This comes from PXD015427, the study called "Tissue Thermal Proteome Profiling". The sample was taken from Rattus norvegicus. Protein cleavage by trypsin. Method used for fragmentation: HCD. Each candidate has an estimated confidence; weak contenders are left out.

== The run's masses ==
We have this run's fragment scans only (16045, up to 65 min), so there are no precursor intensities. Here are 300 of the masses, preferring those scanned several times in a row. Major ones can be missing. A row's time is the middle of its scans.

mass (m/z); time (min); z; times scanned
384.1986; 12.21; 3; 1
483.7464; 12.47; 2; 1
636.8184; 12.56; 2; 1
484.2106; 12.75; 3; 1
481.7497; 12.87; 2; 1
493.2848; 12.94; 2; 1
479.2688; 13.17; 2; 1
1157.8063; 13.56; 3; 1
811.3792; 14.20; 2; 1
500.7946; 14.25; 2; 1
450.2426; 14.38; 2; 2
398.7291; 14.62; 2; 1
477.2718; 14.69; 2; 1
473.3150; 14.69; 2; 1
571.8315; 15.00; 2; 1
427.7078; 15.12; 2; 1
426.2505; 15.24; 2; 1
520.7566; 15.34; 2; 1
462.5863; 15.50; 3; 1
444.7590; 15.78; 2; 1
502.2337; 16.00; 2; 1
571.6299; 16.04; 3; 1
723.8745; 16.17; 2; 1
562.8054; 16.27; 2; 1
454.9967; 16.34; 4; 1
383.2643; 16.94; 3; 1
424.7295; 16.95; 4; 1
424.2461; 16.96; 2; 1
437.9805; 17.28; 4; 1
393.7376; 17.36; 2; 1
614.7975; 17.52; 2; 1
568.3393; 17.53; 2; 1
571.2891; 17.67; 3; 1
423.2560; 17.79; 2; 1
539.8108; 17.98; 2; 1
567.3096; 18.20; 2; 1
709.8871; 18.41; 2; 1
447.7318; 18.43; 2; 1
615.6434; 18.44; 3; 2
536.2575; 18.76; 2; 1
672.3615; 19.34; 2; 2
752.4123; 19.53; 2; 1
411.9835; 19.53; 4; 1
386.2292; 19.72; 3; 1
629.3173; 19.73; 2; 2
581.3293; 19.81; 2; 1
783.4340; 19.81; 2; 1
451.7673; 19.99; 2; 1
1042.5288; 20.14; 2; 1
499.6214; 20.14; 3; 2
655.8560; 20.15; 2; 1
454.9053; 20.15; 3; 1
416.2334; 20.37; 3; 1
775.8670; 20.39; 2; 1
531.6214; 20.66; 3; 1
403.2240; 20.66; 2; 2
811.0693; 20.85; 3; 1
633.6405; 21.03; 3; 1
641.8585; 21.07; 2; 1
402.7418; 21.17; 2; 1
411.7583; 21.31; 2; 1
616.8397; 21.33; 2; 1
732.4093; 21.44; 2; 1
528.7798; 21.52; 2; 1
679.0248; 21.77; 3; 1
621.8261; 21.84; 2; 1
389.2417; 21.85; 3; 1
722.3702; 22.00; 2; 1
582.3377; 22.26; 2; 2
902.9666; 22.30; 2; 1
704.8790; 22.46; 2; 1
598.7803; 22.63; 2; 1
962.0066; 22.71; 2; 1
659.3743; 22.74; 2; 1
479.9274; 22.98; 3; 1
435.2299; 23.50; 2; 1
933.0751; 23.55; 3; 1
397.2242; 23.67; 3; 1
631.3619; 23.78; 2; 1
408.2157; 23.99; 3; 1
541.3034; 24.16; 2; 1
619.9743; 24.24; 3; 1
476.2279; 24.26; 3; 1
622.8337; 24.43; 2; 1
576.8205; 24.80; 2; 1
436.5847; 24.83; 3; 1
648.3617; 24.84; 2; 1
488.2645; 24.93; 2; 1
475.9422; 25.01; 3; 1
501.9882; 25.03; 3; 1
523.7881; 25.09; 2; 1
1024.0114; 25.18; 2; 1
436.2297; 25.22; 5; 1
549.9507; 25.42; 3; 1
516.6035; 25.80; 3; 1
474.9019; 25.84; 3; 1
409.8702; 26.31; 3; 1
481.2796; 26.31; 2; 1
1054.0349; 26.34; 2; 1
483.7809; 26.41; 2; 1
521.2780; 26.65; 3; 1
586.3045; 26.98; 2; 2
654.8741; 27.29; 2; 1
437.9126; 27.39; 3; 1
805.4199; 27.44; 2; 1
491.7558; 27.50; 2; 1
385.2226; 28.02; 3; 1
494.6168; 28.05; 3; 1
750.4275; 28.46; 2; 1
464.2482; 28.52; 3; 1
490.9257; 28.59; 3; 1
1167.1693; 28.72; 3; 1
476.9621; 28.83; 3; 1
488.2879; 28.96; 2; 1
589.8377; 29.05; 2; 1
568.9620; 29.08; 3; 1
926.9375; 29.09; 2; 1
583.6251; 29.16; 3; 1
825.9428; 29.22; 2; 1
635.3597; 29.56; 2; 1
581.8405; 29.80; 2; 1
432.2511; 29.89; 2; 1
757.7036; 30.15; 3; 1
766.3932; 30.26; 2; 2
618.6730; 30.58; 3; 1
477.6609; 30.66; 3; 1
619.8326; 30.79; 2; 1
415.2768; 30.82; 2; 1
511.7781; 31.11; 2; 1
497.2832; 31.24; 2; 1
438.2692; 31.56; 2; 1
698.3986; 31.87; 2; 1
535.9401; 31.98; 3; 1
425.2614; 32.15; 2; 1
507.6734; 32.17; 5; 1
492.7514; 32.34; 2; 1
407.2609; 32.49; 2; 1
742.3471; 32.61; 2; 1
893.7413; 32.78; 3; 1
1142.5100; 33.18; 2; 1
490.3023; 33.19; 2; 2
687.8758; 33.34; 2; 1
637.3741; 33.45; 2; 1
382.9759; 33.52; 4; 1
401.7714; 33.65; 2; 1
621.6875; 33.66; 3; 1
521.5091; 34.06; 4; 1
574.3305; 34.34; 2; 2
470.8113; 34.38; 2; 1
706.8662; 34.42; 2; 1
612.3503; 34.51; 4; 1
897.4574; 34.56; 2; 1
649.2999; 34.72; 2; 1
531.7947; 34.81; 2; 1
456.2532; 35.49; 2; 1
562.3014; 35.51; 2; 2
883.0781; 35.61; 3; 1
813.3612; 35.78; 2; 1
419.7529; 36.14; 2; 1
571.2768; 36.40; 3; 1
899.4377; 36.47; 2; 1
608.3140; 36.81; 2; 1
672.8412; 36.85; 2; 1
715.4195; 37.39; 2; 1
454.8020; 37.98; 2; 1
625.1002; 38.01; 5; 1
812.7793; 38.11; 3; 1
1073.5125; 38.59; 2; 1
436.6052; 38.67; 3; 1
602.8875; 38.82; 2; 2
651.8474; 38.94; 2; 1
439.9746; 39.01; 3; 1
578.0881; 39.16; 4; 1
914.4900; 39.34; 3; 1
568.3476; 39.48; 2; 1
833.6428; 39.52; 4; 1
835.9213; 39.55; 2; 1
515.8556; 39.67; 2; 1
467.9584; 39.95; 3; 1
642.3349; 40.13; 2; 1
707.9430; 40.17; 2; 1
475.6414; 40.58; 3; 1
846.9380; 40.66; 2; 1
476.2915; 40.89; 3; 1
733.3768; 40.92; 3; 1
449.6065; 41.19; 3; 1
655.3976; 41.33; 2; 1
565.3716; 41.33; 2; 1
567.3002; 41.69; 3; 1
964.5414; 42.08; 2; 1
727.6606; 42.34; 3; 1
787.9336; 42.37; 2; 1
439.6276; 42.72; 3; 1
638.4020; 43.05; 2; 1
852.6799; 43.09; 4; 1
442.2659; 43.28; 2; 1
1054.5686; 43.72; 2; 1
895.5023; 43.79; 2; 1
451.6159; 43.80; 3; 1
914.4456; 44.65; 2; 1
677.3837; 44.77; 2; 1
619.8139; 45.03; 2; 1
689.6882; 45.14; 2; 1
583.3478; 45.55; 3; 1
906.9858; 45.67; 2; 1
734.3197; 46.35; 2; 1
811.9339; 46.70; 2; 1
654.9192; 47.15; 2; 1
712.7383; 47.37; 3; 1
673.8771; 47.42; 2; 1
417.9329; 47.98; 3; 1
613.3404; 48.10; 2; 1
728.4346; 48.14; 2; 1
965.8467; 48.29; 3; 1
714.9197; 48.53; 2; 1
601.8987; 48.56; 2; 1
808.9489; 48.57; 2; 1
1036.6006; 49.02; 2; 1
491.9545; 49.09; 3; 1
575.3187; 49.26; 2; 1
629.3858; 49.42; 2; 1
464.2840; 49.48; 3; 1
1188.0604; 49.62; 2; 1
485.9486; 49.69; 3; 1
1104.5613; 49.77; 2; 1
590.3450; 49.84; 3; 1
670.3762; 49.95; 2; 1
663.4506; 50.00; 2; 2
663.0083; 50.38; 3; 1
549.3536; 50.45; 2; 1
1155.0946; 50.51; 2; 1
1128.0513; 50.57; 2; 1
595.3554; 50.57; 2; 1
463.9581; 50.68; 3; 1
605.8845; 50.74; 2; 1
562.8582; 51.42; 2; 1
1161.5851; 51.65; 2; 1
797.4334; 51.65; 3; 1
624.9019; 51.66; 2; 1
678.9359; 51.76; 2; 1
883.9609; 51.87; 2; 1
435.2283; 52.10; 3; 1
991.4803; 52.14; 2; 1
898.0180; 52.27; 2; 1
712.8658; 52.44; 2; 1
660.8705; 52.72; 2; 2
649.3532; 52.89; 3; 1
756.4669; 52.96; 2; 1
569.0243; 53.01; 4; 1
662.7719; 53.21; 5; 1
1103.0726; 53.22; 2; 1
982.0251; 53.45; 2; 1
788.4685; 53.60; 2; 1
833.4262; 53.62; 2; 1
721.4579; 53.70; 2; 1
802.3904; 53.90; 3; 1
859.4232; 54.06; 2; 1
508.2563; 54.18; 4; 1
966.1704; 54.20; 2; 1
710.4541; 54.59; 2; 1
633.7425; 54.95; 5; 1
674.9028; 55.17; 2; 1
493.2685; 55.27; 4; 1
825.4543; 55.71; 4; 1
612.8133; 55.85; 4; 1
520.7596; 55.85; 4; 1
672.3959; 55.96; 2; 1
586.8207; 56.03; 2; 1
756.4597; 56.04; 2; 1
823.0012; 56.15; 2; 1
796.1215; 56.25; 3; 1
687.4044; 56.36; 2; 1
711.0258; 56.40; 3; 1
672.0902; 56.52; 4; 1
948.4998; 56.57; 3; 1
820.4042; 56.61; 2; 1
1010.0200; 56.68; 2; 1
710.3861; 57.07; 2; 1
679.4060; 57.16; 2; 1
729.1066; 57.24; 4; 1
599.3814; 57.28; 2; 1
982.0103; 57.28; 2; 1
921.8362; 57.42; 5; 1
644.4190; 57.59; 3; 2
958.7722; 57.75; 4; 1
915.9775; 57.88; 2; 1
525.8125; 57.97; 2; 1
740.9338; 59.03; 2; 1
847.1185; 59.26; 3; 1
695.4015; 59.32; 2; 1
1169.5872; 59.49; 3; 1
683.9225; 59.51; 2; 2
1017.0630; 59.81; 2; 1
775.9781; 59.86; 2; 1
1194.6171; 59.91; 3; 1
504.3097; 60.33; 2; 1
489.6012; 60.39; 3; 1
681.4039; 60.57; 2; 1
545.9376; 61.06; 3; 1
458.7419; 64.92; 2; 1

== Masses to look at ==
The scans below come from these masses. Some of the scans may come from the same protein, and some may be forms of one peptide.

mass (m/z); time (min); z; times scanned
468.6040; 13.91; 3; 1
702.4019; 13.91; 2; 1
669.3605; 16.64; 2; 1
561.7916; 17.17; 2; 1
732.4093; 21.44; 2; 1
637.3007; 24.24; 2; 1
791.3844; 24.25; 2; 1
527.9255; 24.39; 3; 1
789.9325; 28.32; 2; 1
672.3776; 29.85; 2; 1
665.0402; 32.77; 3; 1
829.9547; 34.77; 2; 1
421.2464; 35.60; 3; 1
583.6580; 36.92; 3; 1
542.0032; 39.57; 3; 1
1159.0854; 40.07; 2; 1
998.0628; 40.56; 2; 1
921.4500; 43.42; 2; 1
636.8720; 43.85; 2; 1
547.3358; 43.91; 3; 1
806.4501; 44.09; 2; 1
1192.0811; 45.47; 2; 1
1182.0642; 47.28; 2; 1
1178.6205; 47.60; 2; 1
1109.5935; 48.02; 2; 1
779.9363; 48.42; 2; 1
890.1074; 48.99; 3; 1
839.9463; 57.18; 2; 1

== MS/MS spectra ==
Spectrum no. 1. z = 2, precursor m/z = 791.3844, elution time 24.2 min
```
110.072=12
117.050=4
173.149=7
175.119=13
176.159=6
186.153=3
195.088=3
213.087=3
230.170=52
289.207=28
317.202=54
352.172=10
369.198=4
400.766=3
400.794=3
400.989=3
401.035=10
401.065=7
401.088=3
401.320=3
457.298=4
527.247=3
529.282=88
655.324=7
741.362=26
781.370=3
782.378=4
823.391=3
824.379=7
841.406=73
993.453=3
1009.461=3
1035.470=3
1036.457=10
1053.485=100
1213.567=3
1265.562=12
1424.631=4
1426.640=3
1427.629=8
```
Peaks accounted for: y9 (1053.485) | b3 (529.282) | y7 (841.406) | b1 (317.202) | intact tag (230.170) | a1 (289.207) | b5 (741.362) | y1 (175.119) | y11 (1265.562) | H immonium (110.072) | y9-NH3 (1036.457) | y3-NH3 (352.172) | y7-NH3 (824.379) | y6 (655.324) | y3 (369.198) | prec-H2O^2 (782.378) | internal PD (213.087) | b9 (1213.567) | internal HG (195.088) | y9^2 (527.247) | y7-H2O (823.391) | y9-H2O (1035.470)
Peptide: [+229.1629]-SPDPDWGTQHGR
Est. probability: 99%
From: Synaptopodin-2 (Synpo2, D4A702)

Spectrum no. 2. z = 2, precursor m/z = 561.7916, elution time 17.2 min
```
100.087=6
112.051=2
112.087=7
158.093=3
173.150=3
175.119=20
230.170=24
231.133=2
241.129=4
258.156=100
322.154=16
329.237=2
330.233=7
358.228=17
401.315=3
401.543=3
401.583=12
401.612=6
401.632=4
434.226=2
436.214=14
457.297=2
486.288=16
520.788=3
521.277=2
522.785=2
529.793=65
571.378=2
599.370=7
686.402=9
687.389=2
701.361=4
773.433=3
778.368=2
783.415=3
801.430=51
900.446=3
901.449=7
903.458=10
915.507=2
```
Peaks accounted for: y2-CH4SO (258.156) | prec-CH4SO^2 (529.793) | b5 (801.430) | intact tag (230.170) | y1 (175.119) | b1 (358.228) | y2 (322.154) | b2 (486.288) | b4 (686.402) | R-NH3 immonium (112.087) | b3 (599.370) | a1 (330.233) | y6-CH4SO (701.361) | y1-NH3 (158.093) | b5-H2O (783.415) | a5 (773.433) | a3 (571.378)
Peptide: [+229.1629]-QQLSDM[+15.9949]R
Est. probability: 99%
From: Ribosome-binding protein 1 (Rrbp1, F1M853)

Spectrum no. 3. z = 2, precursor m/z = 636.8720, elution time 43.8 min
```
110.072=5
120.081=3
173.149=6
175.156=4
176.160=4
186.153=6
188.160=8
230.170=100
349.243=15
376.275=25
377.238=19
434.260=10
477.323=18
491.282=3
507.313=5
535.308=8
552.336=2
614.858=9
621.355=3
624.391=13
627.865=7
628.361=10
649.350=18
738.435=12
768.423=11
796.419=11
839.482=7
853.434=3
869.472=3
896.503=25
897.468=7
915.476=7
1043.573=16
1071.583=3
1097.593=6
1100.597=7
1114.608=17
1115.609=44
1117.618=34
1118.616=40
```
Peaks accounted for: intact tag (230.170) | y6 (896.503) | y1 (376.275) | b1 (377.238) | y2 (477.323) | b4 (649.350) | a1 (349.243) | y3 (624.391) | y4 (738.435) | b5 (796.419) | a5 (768.423) | b2 (434.260) | prec-NH3^2 (628.361) | b3 (535.308) | prec-H2O^2 (627.865) | y5 (839.482) | b6 (897.468) | a3 (507.313) | a4 (621.355) | F immonium (120.081) | a6 (869.472)
Peptide: [+229.1629]-FGTNFTK[+229.1629]
Est. probability: 99%
From: Thioredoxin domain-containing protein 9 (Txndc9, Q8K581)

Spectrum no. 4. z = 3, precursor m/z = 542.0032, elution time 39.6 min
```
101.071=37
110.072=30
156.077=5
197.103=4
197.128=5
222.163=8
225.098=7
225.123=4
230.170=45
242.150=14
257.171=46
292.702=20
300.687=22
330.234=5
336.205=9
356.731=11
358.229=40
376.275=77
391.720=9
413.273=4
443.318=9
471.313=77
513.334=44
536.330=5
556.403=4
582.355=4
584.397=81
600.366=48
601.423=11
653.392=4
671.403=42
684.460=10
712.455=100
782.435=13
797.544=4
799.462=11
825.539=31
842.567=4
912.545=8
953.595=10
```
Peaks accounted for: b4 (712.455) | b3 (584.397) | b2 (471.313) | y1 (376.275) | y3 (600.366) | y2^2 (257.171) | intact tag (230.170) | y2 (513.334) | y4 (671.403) | b1 (358.229) | Q immonium (101.071) | b5 (825.539) | H immonium (110.072) | y3^2 (300.687) | internal LQ (242.150) | y5-NH3 (782.435) | y5 (799.462) | a4 (684.460) | b6 (953.595) | y5-NH3^2 (391.720) | y4^2 (336.205) | a2 (443.318) | y6 (912.545) | internal SH (225.098) | prec-NH3^3 (536.330) | a1 (330.234) | a3 (556.403) | y4-H2O (653.392) | internal SH-CO (197.103) | y3-H2O (582.355) | a5 (797.544)
Peptide: [+229.1629]-QILQLQASHK[+229.1629]
Est. probability: 99%
From: Ribosome-binding protein 1 (Rrbp1, F1M853)

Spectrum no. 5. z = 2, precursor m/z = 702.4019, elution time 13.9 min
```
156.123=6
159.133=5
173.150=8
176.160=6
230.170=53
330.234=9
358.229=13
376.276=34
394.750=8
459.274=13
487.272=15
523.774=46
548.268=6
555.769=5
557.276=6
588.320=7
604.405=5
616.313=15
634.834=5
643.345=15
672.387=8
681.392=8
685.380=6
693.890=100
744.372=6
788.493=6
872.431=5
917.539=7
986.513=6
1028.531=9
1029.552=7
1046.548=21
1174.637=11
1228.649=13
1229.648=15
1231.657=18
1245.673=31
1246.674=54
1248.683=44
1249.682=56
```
Peaks accounted for: prec-NH3^2 (693.890) | intact tag (230.170) | y1 (376.276) | b2 (487.272) | b3 (616.313) | b1 (358.229) | y5^2 (459.274) | b6 (1028.531) | a1 (330.234) | y4^2 (394.750) | y5 (917.539) | a3 (588.320) | y6-NH3 (1029.552) | y4 (788.493) | b4 (744.372) | b5 (872.431)
Peptide: [+229.1629]-QEEQQRK[+229.1629]
Est. probability: 99%
From: Ribosome-binding protein 1 (Rrbp1, F1M853)

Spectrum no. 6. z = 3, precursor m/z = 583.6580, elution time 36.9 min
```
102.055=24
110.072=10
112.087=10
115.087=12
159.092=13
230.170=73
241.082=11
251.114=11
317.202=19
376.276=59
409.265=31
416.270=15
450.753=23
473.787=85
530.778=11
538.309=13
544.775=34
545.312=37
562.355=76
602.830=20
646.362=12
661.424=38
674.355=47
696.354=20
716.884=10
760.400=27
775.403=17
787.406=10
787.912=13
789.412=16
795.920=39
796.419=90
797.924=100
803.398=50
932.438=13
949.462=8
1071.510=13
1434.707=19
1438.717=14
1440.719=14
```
Peaks accounted for: y5^2 (473.787) | y2 (562.355) | intact tag (230.170) | y1 (376.276) | b5 (803.398) | b4 (674.355) | y3 (661.424) | b3 (545.312) | b7^2 (544.775) | y4^2 (409.265) | E immonium (102.055) | y7^2 (602.830) | b1 (317.202) | a5 (775.403) | b2 (416.270) | y6^2 (538.309) | b6 (932.438) | W immonium (159.092) | b7-NH3 (1071.510) | a4 (646.362) | y9^2 (716.884) | R-NH3 immonium (112.087)
Peptide: [+229.1629]-SVEEEERVWK[+229.1629]
Est. probability: 99%
From: Ribosome-binding protein 1 (Rrbp1, F1M853)

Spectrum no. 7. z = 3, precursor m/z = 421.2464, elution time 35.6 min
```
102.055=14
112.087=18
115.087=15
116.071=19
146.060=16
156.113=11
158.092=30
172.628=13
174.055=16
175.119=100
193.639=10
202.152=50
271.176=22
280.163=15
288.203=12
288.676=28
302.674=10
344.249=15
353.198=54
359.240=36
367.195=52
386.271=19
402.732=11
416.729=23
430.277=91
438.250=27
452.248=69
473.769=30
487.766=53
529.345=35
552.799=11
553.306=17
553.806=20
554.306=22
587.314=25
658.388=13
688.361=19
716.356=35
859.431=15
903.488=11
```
Peaks accounted for: y1 (175.119) | y4 (430.277) | b5^2 (452.248) | b6^2 (487.766) | b3^2 (367.195) | y3 (359.240) | b3-NH3 (716.356) | y5 (529.345) | y1-NH3 (158.092) | b2-NH3 (587.314) | b4^2 (416.729) | y2-NH3 (271.176) | b1 (386.271) | R-NH3 immonium (112.087) | y7-NH3 (859.431) | E immonium (102.055) | y6 (658.388) | y2 (288.203) | b5 (903.488) | b2^2 (302.674) | b1^2 (193.639)
Peptide: [+229.1629]-RW[+31.9898]EVAALR
Est. probability: 90%
From: Cytochrome b-c1 complex subunit 2, mitochondrial (Uqcrc2, P32551)

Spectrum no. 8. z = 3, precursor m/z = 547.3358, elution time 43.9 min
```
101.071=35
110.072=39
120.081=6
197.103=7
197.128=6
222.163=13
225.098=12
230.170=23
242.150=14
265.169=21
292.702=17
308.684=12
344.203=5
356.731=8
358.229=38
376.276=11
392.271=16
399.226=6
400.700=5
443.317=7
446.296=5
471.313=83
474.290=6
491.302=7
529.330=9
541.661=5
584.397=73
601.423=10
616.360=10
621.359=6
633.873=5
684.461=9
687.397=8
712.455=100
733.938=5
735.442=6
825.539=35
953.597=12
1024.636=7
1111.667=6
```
Against scan 4, the neutral mass is about 16.00 Da heavier. Recurring here: that scan's b1, b2, b3, b4, b5, b6 and y1. Moved by the same mass, divided by the ion's charge: that scan's y2 to 529.330, y2^2 to 265.169, y3 to 616.360, y3^2 to 308.684, y4 to 687.397.
Peaks accounted for: b4 (712.455) | b2 (471.313) | b3 (584.397) | H immonium (110.072) | b1 (358.229) | b5 (825.539) | Q immonium (101.071) | intact tag (230.170) | y2^2 (265.169) | internal LQ (242.150) | b6 (953.597) | y3^2 (308.684) | y1 (376.276) | y3 (616.360) | a4 (684.461) | y2 (529.330) | y4 (687.397) | a2 (443.317) | b7 (1024.636) | b8 (1111.667) | y5-H2O^2 (399.226) | prec-NH3^3 (541.661) | y4^2 (344.203)
Peptide: [+229.1629]-QILQLQASH[+15.9949]K[+229.1629]
Est. probability: 90%
From: Ribosome-binding protein 1 (Rrbp1, F1M853)

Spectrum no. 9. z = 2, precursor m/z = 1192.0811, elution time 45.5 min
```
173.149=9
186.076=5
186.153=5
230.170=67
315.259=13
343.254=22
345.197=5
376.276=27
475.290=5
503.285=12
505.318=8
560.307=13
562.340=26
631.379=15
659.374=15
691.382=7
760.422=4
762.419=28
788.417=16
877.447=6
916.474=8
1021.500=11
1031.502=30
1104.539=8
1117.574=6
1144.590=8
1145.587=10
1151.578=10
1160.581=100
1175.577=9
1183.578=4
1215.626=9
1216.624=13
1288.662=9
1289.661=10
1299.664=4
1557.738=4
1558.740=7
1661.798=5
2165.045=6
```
Peaks accounted for: intact tag (230.170) | b7 (1031.502) | y5 (762.419) | y1 (376.276) | y3 (562.340) | b1 (343.254) | b5 (788.417) | b4 (659.374) | a4 (631.379) | b3 (560.307) | b9 M+1 (1216.624) | a1 (315.259) | b2 (503.285) | y8 (1021.500) | y11-CH4SO M+1 (1289.661) | b8 M+1 (1145.587) | b9 (1215.626) | y10-CH4SO (1175.577) | y11-CH4SO (1288.662) | y9-CH4SO (1104.539) | b6 (916.474) | y2 (505.318) | b8 (1144.590) | y4 (691.382) | y6 (877.447) | a2 (475.290) | a5 (760.422) | b13-CH4SO (1557.738)
Peptide: [+229.1629]-LC[+57.0215]GVEQDLAM[+15.9949]GSDAEGEK[+229.1629]
Est. probability: 99%
From: Syntaxin-binding protein 2 (Stxbp2, Q62753)

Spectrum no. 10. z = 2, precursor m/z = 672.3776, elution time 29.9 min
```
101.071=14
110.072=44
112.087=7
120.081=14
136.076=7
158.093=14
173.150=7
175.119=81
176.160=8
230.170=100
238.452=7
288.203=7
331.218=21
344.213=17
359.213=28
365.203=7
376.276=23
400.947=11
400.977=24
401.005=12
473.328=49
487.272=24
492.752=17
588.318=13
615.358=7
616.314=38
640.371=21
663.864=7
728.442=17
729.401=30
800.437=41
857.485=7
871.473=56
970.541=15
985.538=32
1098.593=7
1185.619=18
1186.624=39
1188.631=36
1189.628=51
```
Peaks accounted for: intact tag (230.170) | y1 (175.119) | b6 (871.473) | b5 (800.437) | b3 (616.314) | y9 (985.538) | b4 (729.401) | b1 (359.213) | b2 (487.272) | a1 (331.218) | y7 (728.442) | b7 (970.541) | y1-NH3 (158.093) | Q immonium (101.071) | a3 (588.318) | prec-NH3^2 (663.864) | y8 (857.485) | b8 (1098.593) | R-NH3 immonium (112.087) | y6 (615.358)
Peptide: [+229.1629]-EQEIAAVQAR
Est. probability: 99%
From: Ribosome-binding protein 1 (Rrbp1, F1M853)

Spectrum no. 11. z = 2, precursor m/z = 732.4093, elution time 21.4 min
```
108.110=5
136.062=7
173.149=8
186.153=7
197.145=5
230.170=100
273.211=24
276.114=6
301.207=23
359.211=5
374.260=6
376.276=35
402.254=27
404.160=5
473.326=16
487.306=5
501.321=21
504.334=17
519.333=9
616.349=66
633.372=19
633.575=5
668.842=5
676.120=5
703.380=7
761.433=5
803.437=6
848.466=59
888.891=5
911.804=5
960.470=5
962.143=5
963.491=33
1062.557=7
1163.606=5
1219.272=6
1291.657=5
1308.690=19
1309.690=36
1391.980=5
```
Peaks accounted for: intact tag (230.170) | b4 (616.349) | y5 (848.466) | y1 (376.276) | y6 (963.491) | b2 (402.254) | a1 (273.211) | b1 (301.207) | b3 (501.321) | y3 (633.372) | y2 (504.334) | a3 (473.326) | b5 (703.380) | y7 (1062.557) | a2 (374.260) | y8 (1163.606) | y2-NH3 (487.306) | b7 (960.470) | y4 (761.433)
Peptide: [+229.1629]-ATVN[+0.9840]SQEQK[+229.1629]
Est. probability: 99%
From: mitogen-activated protein kinase kinase (Map2k3, F7EXM7)

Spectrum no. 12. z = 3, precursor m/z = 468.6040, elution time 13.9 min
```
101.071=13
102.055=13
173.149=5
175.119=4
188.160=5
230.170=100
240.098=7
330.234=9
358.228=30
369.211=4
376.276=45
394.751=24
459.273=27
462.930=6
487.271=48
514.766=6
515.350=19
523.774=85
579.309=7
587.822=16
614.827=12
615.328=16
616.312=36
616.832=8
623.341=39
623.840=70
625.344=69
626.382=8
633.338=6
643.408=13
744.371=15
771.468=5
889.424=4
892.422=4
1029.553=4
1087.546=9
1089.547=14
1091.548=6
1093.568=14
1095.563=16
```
Same neutral mass as scan 5, in a different charge state and at about the same time. Shared peaks include scan 5's b1, b2, b3, b4, y1, y4^2 and y5^2.
Peaks accounted for: intact tag (230.170) | b2 (487.271) | y1 (376.276) | b3 (616.312) | b1 (358.228) | y5^2 (459.273) | y4^2 (394.751) | y2-NH3 (515.350) | b4 (744.371) | Q immonium (101.071) | y3-NH3 (643.408) | E immonium (102.055) | a1 (330.234) | prec-NH3^3 (462.930) | b6^2 (514.766) | y4-NH3 (771.468) | y6-NH3 (1029.553)
Peptide: [+229.1629]-QEEQQRK[+229.1629]
Est. probability: 99%
From: Ribosome-binding protein 1 (Rrbp1, F1M853)

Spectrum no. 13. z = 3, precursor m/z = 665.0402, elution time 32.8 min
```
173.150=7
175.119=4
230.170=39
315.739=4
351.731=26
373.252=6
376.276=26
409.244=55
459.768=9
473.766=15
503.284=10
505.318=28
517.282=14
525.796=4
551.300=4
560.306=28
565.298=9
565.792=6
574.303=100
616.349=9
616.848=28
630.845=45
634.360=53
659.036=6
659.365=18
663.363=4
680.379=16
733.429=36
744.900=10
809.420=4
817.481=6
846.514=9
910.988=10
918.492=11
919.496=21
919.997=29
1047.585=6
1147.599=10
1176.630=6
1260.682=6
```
Peaks accounted for: b6^2 (574.303) | b3^2 (409.244) | y3 (634.360) | b7^2 (630.845) | intact tag (230.170) | y4 (733.429) | y2 (505.318) | y1 (376.276) | b2^2 (351.731) | prec-NH3^3 (659.365) | b8^2 (680.379) | b4^2 (473.766) | b5^2 (517.282) | b6 (1147.599) | b9^2 (744.900) | b6-H2O^2 (565.298) | y3-H2O (616.349) | y5 (846.514) | prec-H2O^3 (659.036) | b7 (1260.682) | y8 (1176.630) | y7 (1047.585) | b6-NH3^2 (565.792) | b3 (817.481) | b10^2 (809.420)
Peptide: [+229.1629]-K[+229.1629]DDESNLVEEK[+229.1629]
Est. probability: 99%
From: Kinesin light chain 1 (Klc1, P37285)

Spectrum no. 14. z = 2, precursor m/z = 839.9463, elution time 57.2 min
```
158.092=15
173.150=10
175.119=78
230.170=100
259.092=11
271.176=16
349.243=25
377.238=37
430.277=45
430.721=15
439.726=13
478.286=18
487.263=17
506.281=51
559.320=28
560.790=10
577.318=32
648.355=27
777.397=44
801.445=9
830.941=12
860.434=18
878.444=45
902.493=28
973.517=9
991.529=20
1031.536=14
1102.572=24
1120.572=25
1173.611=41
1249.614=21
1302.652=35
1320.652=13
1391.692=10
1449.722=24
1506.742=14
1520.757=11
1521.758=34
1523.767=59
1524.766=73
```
Peaks accounted for: intact tag (230.170) | y1 (175.119) | b2 (506.281) | y4 (430.277) | b6 (878.444) | b5 (777.397) | y11 (1173.611) | b1 (377.238) | y12 (1302.652) | b3 (577.318) | y5 (559.320) | y8 (902.493) | b4 (648.355) | b8 (1120.572) | a1 (349.243) | y10 (1102.572) | b9 (1249.614) | b7 (991.529) | b6-H2O (860.434) | a2 (478.286) | y2-NH3 (271.176) | y1-NH3 (158.092) | y9 (1031.536) | b10 (1320.652) | prec-H2O^2 (830.941) | internal EE (259.092) | b11 (1391.692) | b7-H2O (973.517) | y7 (801.445)
Peptide: [+229.1629]-FEAAETLEEAALR
Est. probability: 99%
From: Kinesin light chain 1 (Klc1, P37285)

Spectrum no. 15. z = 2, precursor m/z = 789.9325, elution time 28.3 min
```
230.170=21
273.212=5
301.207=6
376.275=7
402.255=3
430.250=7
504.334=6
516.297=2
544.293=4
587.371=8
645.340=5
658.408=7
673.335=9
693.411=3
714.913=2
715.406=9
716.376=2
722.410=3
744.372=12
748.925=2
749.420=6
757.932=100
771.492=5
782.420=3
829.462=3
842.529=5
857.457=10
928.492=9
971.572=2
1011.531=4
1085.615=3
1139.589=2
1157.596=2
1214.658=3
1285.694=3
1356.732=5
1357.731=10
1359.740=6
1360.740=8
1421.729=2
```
Peaks accounted for: prec-CH4SO^2 (757.932) | intact tag (230.170) | b5 (744.372) | b6 (857.457) | b7 (928.492) | b4 (673.335) | y3-CH4SO (587.371) | y4-CH4SO (658.408) | b2 (430.250) | y1 (376.275) | b1 (301.207) | y2 (504.334) | a4 (645.340) | a1 (273.212) | y6-CH4SO (842.529) | y5-CH4SO (771.492) | b3 (544.293) | b8-CH4SO (1011.531) | y8-CH4SO (1085.615) | y4 (722.410) | a6 (829.462) | y9-CH4SO (1214.658) | a2 (402.255) | b9-CH4SO (1139.589) | a3 (516.297) | a5 (716.376) | y7-CH4SO (971.572)
Peptide: [+229.1629]-AENEALAM[+15.9949]QK[+229.1629]
Est. probability: 99%
From: B-cell receptor-associated protein (Bcap31, A0A0G2JXK2)

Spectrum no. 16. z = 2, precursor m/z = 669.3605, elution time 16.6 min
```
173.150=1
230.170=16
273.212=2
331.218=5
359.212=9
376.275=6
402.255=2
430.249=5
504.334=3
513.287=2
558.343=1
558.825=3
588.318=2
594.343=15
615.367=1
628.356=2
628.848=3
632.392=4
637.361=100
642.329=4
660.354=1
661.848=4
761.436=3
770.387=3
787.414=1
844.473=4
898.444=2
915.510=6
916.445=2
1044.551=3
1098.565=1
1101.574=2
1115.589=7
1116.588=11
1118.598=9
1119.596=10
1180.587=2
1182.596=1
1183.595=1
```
Peaks accounted for: prec-CH4SO^2 (637.361) | intact tag (230.170) | b1 (359.212) | y1 (376.275) | y6-CH4SO (915.510) | a1 (331.218) | b2 (430.249) | y3 (632.392) | b4-CH4SO (642.329) | y5-CH4SO (844.473) | y2 (504.334) | y4 (761.436) | b5-CH4SO (770.387) | b3-CH4SO (513.287) | b6-CH4SO (898.444) | a2 (402.255) | y3-NH3 (615.367) | prec-H2O^2 (660.354)
Peptide: [+229.1629]-EAM[+15.9949]EQQK[+229.1629]
Est. probability: 99%
From: Ribosome-binding protein 1 (Rrbp1, F1M853)

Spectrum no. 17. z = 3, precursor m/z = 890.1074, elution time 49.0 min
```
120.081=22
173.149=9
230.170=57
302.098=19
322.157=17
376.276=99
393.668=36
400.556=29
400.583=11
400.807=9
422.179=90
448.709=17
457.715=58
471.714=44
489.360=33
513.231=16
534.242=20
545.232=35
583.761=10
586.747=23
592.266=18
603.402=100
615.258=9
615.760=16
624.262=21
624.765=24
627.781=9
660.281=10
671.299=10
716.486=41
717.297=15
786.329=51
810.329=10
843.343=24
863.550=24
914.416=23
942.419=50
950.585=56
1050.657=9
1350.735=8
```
Peaks accounted for: y3 (603.402) | y1 (376.276) | intact tag (230.170) | y6 (950.585) | y4 (716.486) | y2 (489.360) | y5 (863.550) | b9^2 (624.765) | F immonium (120.081) | b9-H2O^2 (615.760) | b11^2 (717.297) | b13^2 (810.329) | b10^2 (660.281)
Peptide: [+229.1629]-C[+57.0215]EHDGVM[+31.9898]TGANGEVSFINIK[+229.1629]
Est. probability: 85%
Runners-up: something else, 15%
From: Eukaryotic translation initiation factor 3 subunit D (Eif3d, Q6AYK8)

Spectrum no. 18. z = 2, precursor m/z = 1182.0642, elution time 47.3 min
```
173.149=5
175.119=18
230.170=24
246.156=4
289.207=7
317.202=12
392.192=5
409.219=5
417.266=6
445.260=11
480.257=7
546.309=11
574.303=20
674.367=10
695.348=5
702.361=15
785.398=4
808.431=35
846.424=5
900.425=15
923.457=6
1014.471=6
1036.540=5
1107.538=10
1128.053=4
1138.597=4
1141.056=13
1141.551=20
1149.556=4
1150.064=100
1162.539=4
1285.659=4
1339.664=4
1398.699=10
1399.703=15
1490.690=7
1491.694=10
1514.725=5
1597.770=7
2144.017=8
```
Peaks accounted for: prec-CH4SO^2 M+1 (1150.064) | y7 (808.431) | intact tag (230.170) | b3 (574.303) | y1 (175.119) | b4 (702.361) | y12 M+1 (1399.703) | b6-CH4SO (900.425) | b1 (317.202) | b2 (445.260) | a3 (546.309) | y12 (1398.699) | b11-CH4SO M+1 (1491.694) | a4 (674.367) | y4 (480.257) | b11-CH4SO (1490.690) | a1 (289.207) | a2 (417.266) | b7-CH4SO (1014.471) | y8 (923.457) | y3-NH3 (392.192) | y6 (695.348) | y3 (409.219) | y9 (1036.540) | b5-CH4SO (785.398) | y2 (246.156) | prec-CH4SO^2 (1149.556)
Peptide: [+229.1629]-SQEQM[+15.9949]DNFTLDINTAYAR as its M+1 isotope
Est. probability: 99%
From: MICOS complex subunit Mic60 (Immt, Q3KR86)

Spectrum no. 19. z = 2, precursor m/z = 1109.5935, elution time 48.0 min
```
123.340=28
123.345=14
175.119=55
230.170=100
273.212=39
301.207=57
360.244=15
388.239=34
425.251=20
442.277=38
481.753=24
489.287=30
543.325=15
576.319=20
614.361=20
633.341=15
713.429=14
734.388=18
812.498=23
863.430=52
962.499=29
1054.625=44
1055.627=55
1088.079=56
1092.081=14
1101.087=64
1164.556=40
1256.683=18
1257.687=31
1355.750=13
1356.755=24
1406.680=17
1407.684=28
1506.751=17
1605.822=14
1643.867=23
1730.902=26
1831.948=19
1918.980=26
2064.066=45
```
Peaks accounted for: intact tag (230.170) | prec-NH3^2 (1101.087) | b1 (301.207) | y10 M+1 (1055.627) | y1 (175.119) | b7 (863.430) | y10 (1054.625) | b10 (1164.556) | a1 (273.212) | y4 (442.277) | b2 (388.239) | b3 (489.287) | b8 (962.499) | b12 M+1 (1407.684) | y8 (812.498) | y6 (614.361) | b4 (576.319) | y4-NH3 (425.251) | b6 (734.388) | y12 (1256.683) | b12 (1406.680) | b5 (633.341) | y5 (543.325) | a2 (360.244) | y7 (713.429) | y13 (1355.750)
Peptide: [+229.1629]-ASTSGTEVSDLEVVATPVAR
Est. probability: 99%
From: Mitochondrial ribosomal protein S30 (Mrps30, A0A8I6AUY4)

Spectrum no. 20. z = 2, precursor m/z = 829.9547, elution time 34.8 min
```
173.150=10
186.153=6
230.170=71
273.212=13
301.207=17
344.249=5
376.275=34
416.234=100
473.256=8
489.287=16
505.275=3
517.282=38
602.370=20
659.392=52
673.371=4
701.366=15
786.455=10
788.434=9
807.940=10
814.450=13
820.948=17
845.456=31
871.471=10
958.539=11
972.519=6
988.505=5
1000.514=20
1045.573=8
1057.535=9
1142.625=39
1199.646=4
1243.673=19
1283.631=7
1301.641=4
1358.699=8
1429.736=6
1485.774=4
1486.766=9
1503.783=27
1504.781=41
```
Peaks accounted for: b2 (416.234) | intact tag (230.170) | y4 (659.392) | y9 (1142.625) | b3 (517.282) | y1 (376.275) | y6 (845.456) | b8 (1000.514) | y3 (602.370) | y10 (1243.673) | prec-H2O^2 (820.948) | b1 (301.207) | a3 (489.287) | b5 (701.366) | a1 (273.212) | b6 (814.450) | y7 (958.539) | b7 (871.471) | a6 (786.455) | y5 (788.434) | b9 (1057.535) | y11 (1358.699) | y8 (1045.573) | b11 (1283.631) | a8 (972.519) | a5 (673.371)
Peptide: [+229.1629]-ADTPSLGEGPEK[+229.1629]
Est. probability: 99%
From: Syntaxin-binding protein 2 (Stxbp2, Q62753)

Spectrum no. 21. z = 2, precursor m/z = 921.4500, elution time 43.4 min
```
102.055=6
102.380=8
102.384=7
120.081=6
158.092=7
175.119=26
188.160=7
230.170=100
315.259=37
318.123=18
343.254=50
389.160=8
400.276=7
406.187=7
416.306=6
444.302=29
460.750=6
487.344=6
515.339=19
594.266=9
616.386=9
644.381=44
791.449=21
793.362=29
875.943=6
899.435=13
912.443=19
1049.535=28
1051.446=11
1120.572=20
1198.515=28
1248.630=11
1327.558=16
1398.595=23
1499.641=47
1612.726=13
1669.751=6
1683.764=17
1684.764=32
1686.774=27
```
Peaks accounted for: intact tag (230.170) | b1 (343.254) | y13 (1499.641) | b4 (644.381) | a1 (315.259) | b2 (444.302) | y7 (793.362) | b7 (1049.535) | y10 (1198.515) | y1 (175.119) | y12 (1398.595) | b5 (791.449) | b8 (1120.572) | b3 (515.339) | prec-H2O^2 (912.443) | y2-NH3 (318.123) | y11 (1327.558) | b9 (1248.630) | y9 (1051.446) | a4 (616.386) | y5 (594.266) | y3-NH3 (389.160) | y3 (406.187) | y1-NH3 (158.092) | E immonium (102.055) | a2 (416.306) | F immonium (120.081) | a3 (487.344)
Peptide: [+229.1629]-LTAEFEEAQSTAC[+57.0215]R
Est. probability: 99%
From: Ribosome-binding protein 1 (Rrbp1, F1M853)

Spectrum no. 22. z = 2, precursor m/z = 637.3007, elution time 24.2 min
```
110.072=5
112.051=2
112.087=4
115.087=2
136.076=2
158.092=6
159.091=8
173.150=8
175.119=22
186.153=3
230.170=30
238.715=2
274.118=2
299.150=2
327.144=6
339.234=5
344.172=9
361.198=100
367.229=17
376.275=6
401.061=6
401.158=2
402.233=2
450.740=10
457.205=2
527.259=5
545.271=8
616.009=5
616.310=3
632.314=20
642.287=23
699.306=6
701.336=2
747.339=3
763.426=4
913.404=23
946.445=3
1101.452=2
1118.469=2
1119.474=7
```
Peaks accounted for: y2 (361.198) | intact tag (230.170) | b3 (642.287) | b6 (913.404) | y1 (175.119) | y5 (632.314) | b1 (367.229) | y2-NH3 (344.172) | W immonium (159.091) | b4 (699.306) | y1-NH3 (158.092) | b2 (527.259) | H immonium (110.072) | a1 (339.234) | R-NH3 immonium (112.087) | y6 (747.339) | b6^2 (457.205)
Peptide: [+229.1629]-HC[+57.0215]N[+0.9840]GVDWR
Est. probability: 99%
From: Eukaryotic translation initiation factor 3 subunit D (Eif3d, Q6AYK8)

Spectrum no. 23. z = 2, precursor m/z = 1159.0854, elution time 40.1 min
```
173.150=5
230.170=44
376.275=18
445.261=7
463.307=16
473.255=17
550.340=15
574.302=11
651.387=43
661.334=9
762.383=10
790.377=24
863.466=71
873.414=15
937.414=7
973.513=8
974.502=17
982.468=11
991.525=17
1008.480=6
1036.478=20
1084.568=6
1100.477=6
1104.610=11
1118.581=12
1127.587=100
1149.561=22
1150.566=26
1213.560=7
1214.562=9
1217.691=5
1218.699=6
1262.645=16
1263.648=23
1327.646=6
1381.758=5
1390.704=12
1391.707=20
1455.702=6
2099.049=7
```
Peaks accounted for: y6 (863.466) | intact tag (230.170) | y4 (651.387) | prec-NH3^2 (1150.566) | b6 (790.377) | b10-CH4SO M+1 (1263.648) | b9-CH4SO (1149.561) | b8-CH4SO (1036.478) | y1 (376.275) | b3 (473.255) | y7 (991.525) | y7-NH3 (974.502) | y2 (463.307) | b10-CH4SO (1262.645) | y3 (550.340) | b7-CH4SO (873.414) | b11-CH4SO (1390.704) | y8 (1104.610) | b4 (574.302) | a6 (762.383) | b5 (661.334) | b9 M+1 (1214.562) | y7-H2O (973.513) | b9 (1213.560) | a3 (445.261) | b7 (937.414) | y9 M+1 (1218.699) | b8 (1100.477) | y9 (1217.691)
Peptide: [+229.1629]-GGETSEM[+15.9949]YLIQPDTSSK[+229.1629]
Est. probability: 99%
From: Fibrinogen beta chain (Fgb, P14480)

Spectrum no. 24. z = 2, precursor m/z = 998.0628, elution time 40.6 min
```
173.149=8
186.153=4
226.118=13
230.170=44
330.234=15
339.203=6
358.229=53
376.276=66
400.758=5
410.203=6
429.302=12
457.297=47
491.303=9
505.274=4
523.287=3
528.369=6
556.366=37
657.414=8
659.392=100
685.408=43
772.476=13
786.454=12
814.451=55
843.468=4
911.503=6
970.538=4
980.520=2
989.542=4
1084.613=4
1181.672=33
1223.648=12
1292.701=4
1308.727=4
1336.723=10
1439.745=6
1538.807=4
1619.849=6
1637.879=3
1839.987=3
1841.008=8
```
Peaks accounted for: y4 (659.392) | y1 (376.276) | b5 (814.451) | b1 (358.229) | b2 (457.297) | intact tag (230.170) | b4 (685.408) | b3 (556.366) | y9 (1181.672) | a1 (330.234) | y5 (772.476) | internal PQ (226.118) | a2 (429.302) | a5 (786.454) | b9 (1223.648) | b10 (1336.723) | y2 (491.303) | a4 (657.414) | b6 (911.503) | b13 (1619.849) | a3 (528.369) | internal PQL (339.203) | y11 (1439.745) | internal PSPQ (410.203) | y8 (1084.613) | prec-NH3^2 (989.542) | a10 (1308.727) | y10-H2O (1292.701) | internal PSPQL (523.287) | b7-H2O (980.520)
Peptide: [+229.1629]-QVVEEPSPQLPADK[+229.1629]
Est. probability: 99%
From: a variant or close relative of mitogen-activated protein kinase kinase (Map2k3, F7EXM7)

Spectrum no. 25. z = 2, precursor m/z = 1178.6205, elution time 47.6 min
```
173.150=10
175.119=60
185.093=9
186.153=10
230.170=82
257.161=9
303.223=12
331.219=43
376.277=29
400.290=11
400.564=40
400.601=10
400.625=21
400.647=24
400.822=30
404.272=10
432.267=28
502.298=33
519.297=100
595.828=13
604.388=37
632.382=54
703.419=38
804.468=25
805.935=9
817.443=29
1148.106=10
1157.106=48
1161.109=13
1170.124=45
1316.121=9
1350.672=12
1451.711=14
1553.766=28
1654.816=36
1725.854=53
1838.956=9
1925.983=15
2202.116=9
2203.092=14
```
Peaks accounted for: b3 (519.297) | intact tag (230.170) | y1 (175.119) | b4 (632.382) | b1 (331.219) | b5 (703.419) | a4 (604.388) | y4 (502.298) | y7 (817.443) | b2 (432.267) | b6 (804.468) | y13 (1451.711) | a1 (303.223) | y12 (1350.672) | a2 (404.272) | y2-NH3 (257.161)
Peptide: [+229.1629]-TTSIATTTTTTTESVEEVVR
Est. probability: 99%
From: Amyloid-beta precursor protein (App, P08592)

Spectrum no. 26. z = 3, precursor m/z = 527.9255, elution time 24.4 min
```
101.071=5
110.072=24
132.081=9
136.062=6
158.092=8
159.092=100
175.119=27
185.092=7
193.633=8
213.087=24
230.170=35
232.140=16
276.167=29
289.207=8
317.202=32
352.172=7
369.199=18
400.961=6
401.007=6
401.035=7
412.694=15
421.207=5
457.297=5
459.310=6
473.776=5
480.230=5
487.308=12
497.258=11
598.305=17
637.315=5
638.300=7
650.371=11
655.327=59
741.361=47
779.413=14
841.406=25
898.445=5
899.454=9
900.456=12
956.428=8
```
The same neutral mass as scan 1, at another charge and at about the same time. The peaks in common include scan 1's b1, b5, y1, y3, y6 and y7.
Peaks accounted for: W immonium (159.092) | y6 (655.327) | b5 (741.361) | intact tag (230.170) | b1 (317.202) | y1 (175.119) | y7 (841.406) | H immonium (110.072) | internal PD (213.087) | y3 (369.199) | y5 (598.305) | y2 (232.140) | y7-NH3^2 (412.694) | y4 (497.258) | y8 (956.428) | a1 (289.207) | y1-NH3 (158.092) | internal PD-CO (185.092) | y6-NH3 (638.300) | y3-NH3 (352.172) | y7^2 (421.207) | y6-H2O (637.315) | y4-NH3 (480.230) | Q immonium (101.071)
Peptide: [+229.1629]-SPDPDWGTQHGR
Est. probability: 99%
From: Synaptopodin-2 (Synpo2, D4A702)

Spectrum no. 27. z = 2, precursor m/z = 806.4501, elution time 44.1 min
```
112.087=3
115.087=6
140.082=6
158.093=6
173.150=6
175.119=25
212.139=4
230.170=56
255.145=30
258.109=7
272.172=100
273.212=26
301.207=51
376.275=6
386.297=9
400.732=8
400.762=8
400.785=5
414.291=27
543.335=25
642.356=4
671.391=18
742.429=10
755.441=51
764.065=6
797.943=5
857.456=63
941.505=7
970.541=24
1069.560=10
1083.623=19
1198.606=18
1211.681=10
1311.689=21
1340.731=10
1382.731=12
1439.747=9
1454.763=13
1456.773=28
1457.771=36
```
Peaks accounted for: y2 (272.172) | b6 (857.456) | intact tag (230.170) | b1 (301.207) | y6 (755.441) | y2-NH3 (255.145) | b2 (414.291) | a1 (273.212) | y1 (175.119) | b3 (543.335) | b7 (970.541) | y11 (1311.689) | b8 (1083.623) | y10 (1198.606) | b4 (671.391) | b10 (1340.731) | b9 (1211.681) | y9 (1069.560) | b5 (742.429) | a2 (386.297) | y8 (941.505) | internal EQ (258.109) | y1-NH3 (158.093) | prec-NH3^2 (797.943) | y5 (642.356) | R-NH3 immonium (112.087)
Peptide: [+229.1629]-AIEQADLLQEPR
Est. probability: 99%
From: AP complex subunit sigma (Ap1s2, A0ABK0KYW8)

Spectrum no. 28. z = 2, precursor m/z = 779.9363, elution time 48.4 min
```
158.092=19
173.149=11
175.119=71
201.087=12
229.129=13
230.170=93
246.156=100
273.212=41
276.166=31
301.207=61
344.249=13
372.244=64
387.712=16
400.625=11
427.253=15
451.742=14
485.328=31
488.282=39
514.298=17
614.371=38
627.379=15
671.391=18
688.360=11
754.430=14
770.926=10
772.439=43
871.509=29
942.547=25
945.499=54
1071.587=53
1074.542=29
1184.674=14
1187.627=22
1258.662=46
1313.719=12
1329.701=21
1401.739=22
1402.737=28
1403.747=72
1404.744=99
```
Peaks accounted for: y2 (246.156) | intact tag (230.170) | y1 (175.119) | b2 (372.244) | b1 (301.207) | y9 (945.499) | b9 (1071.587) | y12 (1258.662) | b6 (772.439) | a1 (273.212) | y4 (488.282) | b4 (614.371) | b3 (485.328) | b7 (871.509) | y10 (1074.542) | b8 (942.547) | y11 (1187.627) | y1-NH3 (158.092) | b5 (671.391) | b10 (1184.674) | b6-H2O (754.430) | a2 (344.249) | y2-NH3 (229.129) | b11 (1313.719) | internal AE (201.087) | y6 (688.360) | prec-H2O^2 (770.926)
Peptide: [+229.1629]-AALEGTVAEIEAR
Est. probability: 99%
From: Keratin, type I cytoskeletal 19 (Krt19, Q63279) (or a close relative)

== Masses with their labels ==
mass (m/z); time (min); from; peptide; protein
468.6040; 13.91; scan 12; [+229.1629]-QEEQQRK[+229.1629]; Rrbp1
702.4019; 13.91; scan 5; [+229.1629]-QEEQQRK[+229.1629]; Rrbp1
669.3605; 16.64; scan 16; [+229.1629]-EAM[+15.9949]EQQK[+229.1629]; Rrbp1
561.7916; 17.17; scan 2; [+229.1629]-QQLSDM[+15.9949]R; Rrbp1
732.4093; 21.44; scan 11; [+229.1629]-ATVN[+0.9840]SQEQK[+229.1629]; Map2k3
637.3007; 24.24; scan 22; [+229.1629]-HC[+57.0215]N[+0.9840]GVDWR; Eif3d
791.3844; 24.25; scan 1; [+229.1629]-SPDPDWGTQHGR; Synpo2
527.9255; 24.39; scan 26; [+229.1629]-SPDPDWGTQHGR; Synpo2
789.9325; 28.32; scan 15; [+229.1629]-AENEALAM[+15.9949]QK[+229.1629]; Bcap31
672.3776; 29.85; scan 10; [+229.1629]-EQEIAAVQAR; Rrbp1
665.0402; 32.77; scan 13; [+229.1629]-K[+229.1629]DDESNLVEEK[+229.1629]; Klc1
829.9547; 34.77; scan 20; [+229.1629]-ADTPSLGEGPEK[+229.1629]; Stxbp2
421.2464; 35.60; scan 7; [+229.1629]-RW[+31.9898]EVAALR; Uqcrc2
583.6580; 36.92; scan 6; [+229.1629]-SVEEEERVWK[+229.1629]; Rrbp1
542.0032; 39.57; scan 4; [+229.1629]-QILQLQASHK[+229.1629]; Rrbp1
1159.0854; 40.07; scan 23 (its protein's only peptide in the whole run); [+229.1629]-GGETSEM[+15.9949]YLIQPDTSSK[+229.1629]; Fgb (rests on one peptide)
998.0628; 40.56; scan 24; [+229.1629]-QVVEEPSPQLPADK[+229.1629]; a variant or close relative of Map2k3
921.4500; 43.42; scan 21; [+229.1629]-LTAEFEEAQSTAC[+57.0215]R; Rrbp1
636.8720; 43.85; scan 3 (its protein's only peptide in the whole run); [+229.1629]-FGTNFTK[+229.1629]; Txndc9 (rests on one peptide)
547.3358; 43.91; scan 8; [+229.1629]-QILQLQASH[+15.9949]K[+229.1629]; Rrbp1
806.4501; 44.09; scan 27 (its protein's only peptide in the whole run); [+229.1629]-AIEQADLLQEPR; Ap1s2 (rests on one peptide)
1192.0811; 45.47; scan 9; [+229.1629]-LC[+57.0215]GVEQDLAM[+15.9949]GSDAEGEK[+229.1629]; Stxbp2
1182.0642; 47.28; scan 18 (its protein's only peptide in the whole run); [+229.1629]-SQEQM[+15.9949]DNFTLDINTAYAR as its M+1 isotope; Immt (rests on one peptide)
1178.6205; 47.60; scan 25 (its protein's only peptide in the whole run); [+229.1629]-TTSIATTTTTTTESVEEVVR; App (rests on one peptide)
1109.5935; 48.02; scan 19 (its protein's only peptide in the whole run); [+229.1629]-ASTSGTEVSDLEVVATPVAR; Mrps30 (rests on one peptide)
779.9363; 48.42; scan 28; [+229.1629]-AALEGTVAEIEAR; Krt19 (or a close relative)
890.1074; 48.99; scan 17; [+229.1629]-C[+57.0215]EHDGVM[+31.9898]TGANGEVSFINIK[+229.1629]; Eif3d
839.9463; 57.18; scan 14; [+229.1629]-FEAAETLEEAALR; Klc1

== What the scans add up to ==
- Scans 2, 4, 5, 6, 8, 10, 12, 16 and 21: 7 peptides of Ribosome-binding protein 1 (Rrbp1, F1M853). These scans cover residues 802-811, 897-903, 915-924, 1055-1061, 1195-1204, 1303-1309 and 1354-1367 of its 1453 residues.
- Scans 9 and 20: 2 peptides of Syntaxin-binding protein 2 (Stxbp2, Q62753). These scans cover residues 214-225 and 364-381 of its 594 residues.
- Scans 11 and 24: 2 peptides of mitogen-activated protein kinase kinase (Map2k3, F7EXM7) or of its close relatives.
- Scans 13 and 14: 2 peptides of Kinesin light chain 1 (Klc1, P37285). These scans cover residues 58-68 and 480-492 of its 560 residues.
- Scans 17 and 22: 2 peptides of Eukaryotic translation initiation factor 3 subunit D (Eif3d, Q6AYK8). These scans cover residues 375-394 and 403-410 of its 548 residues.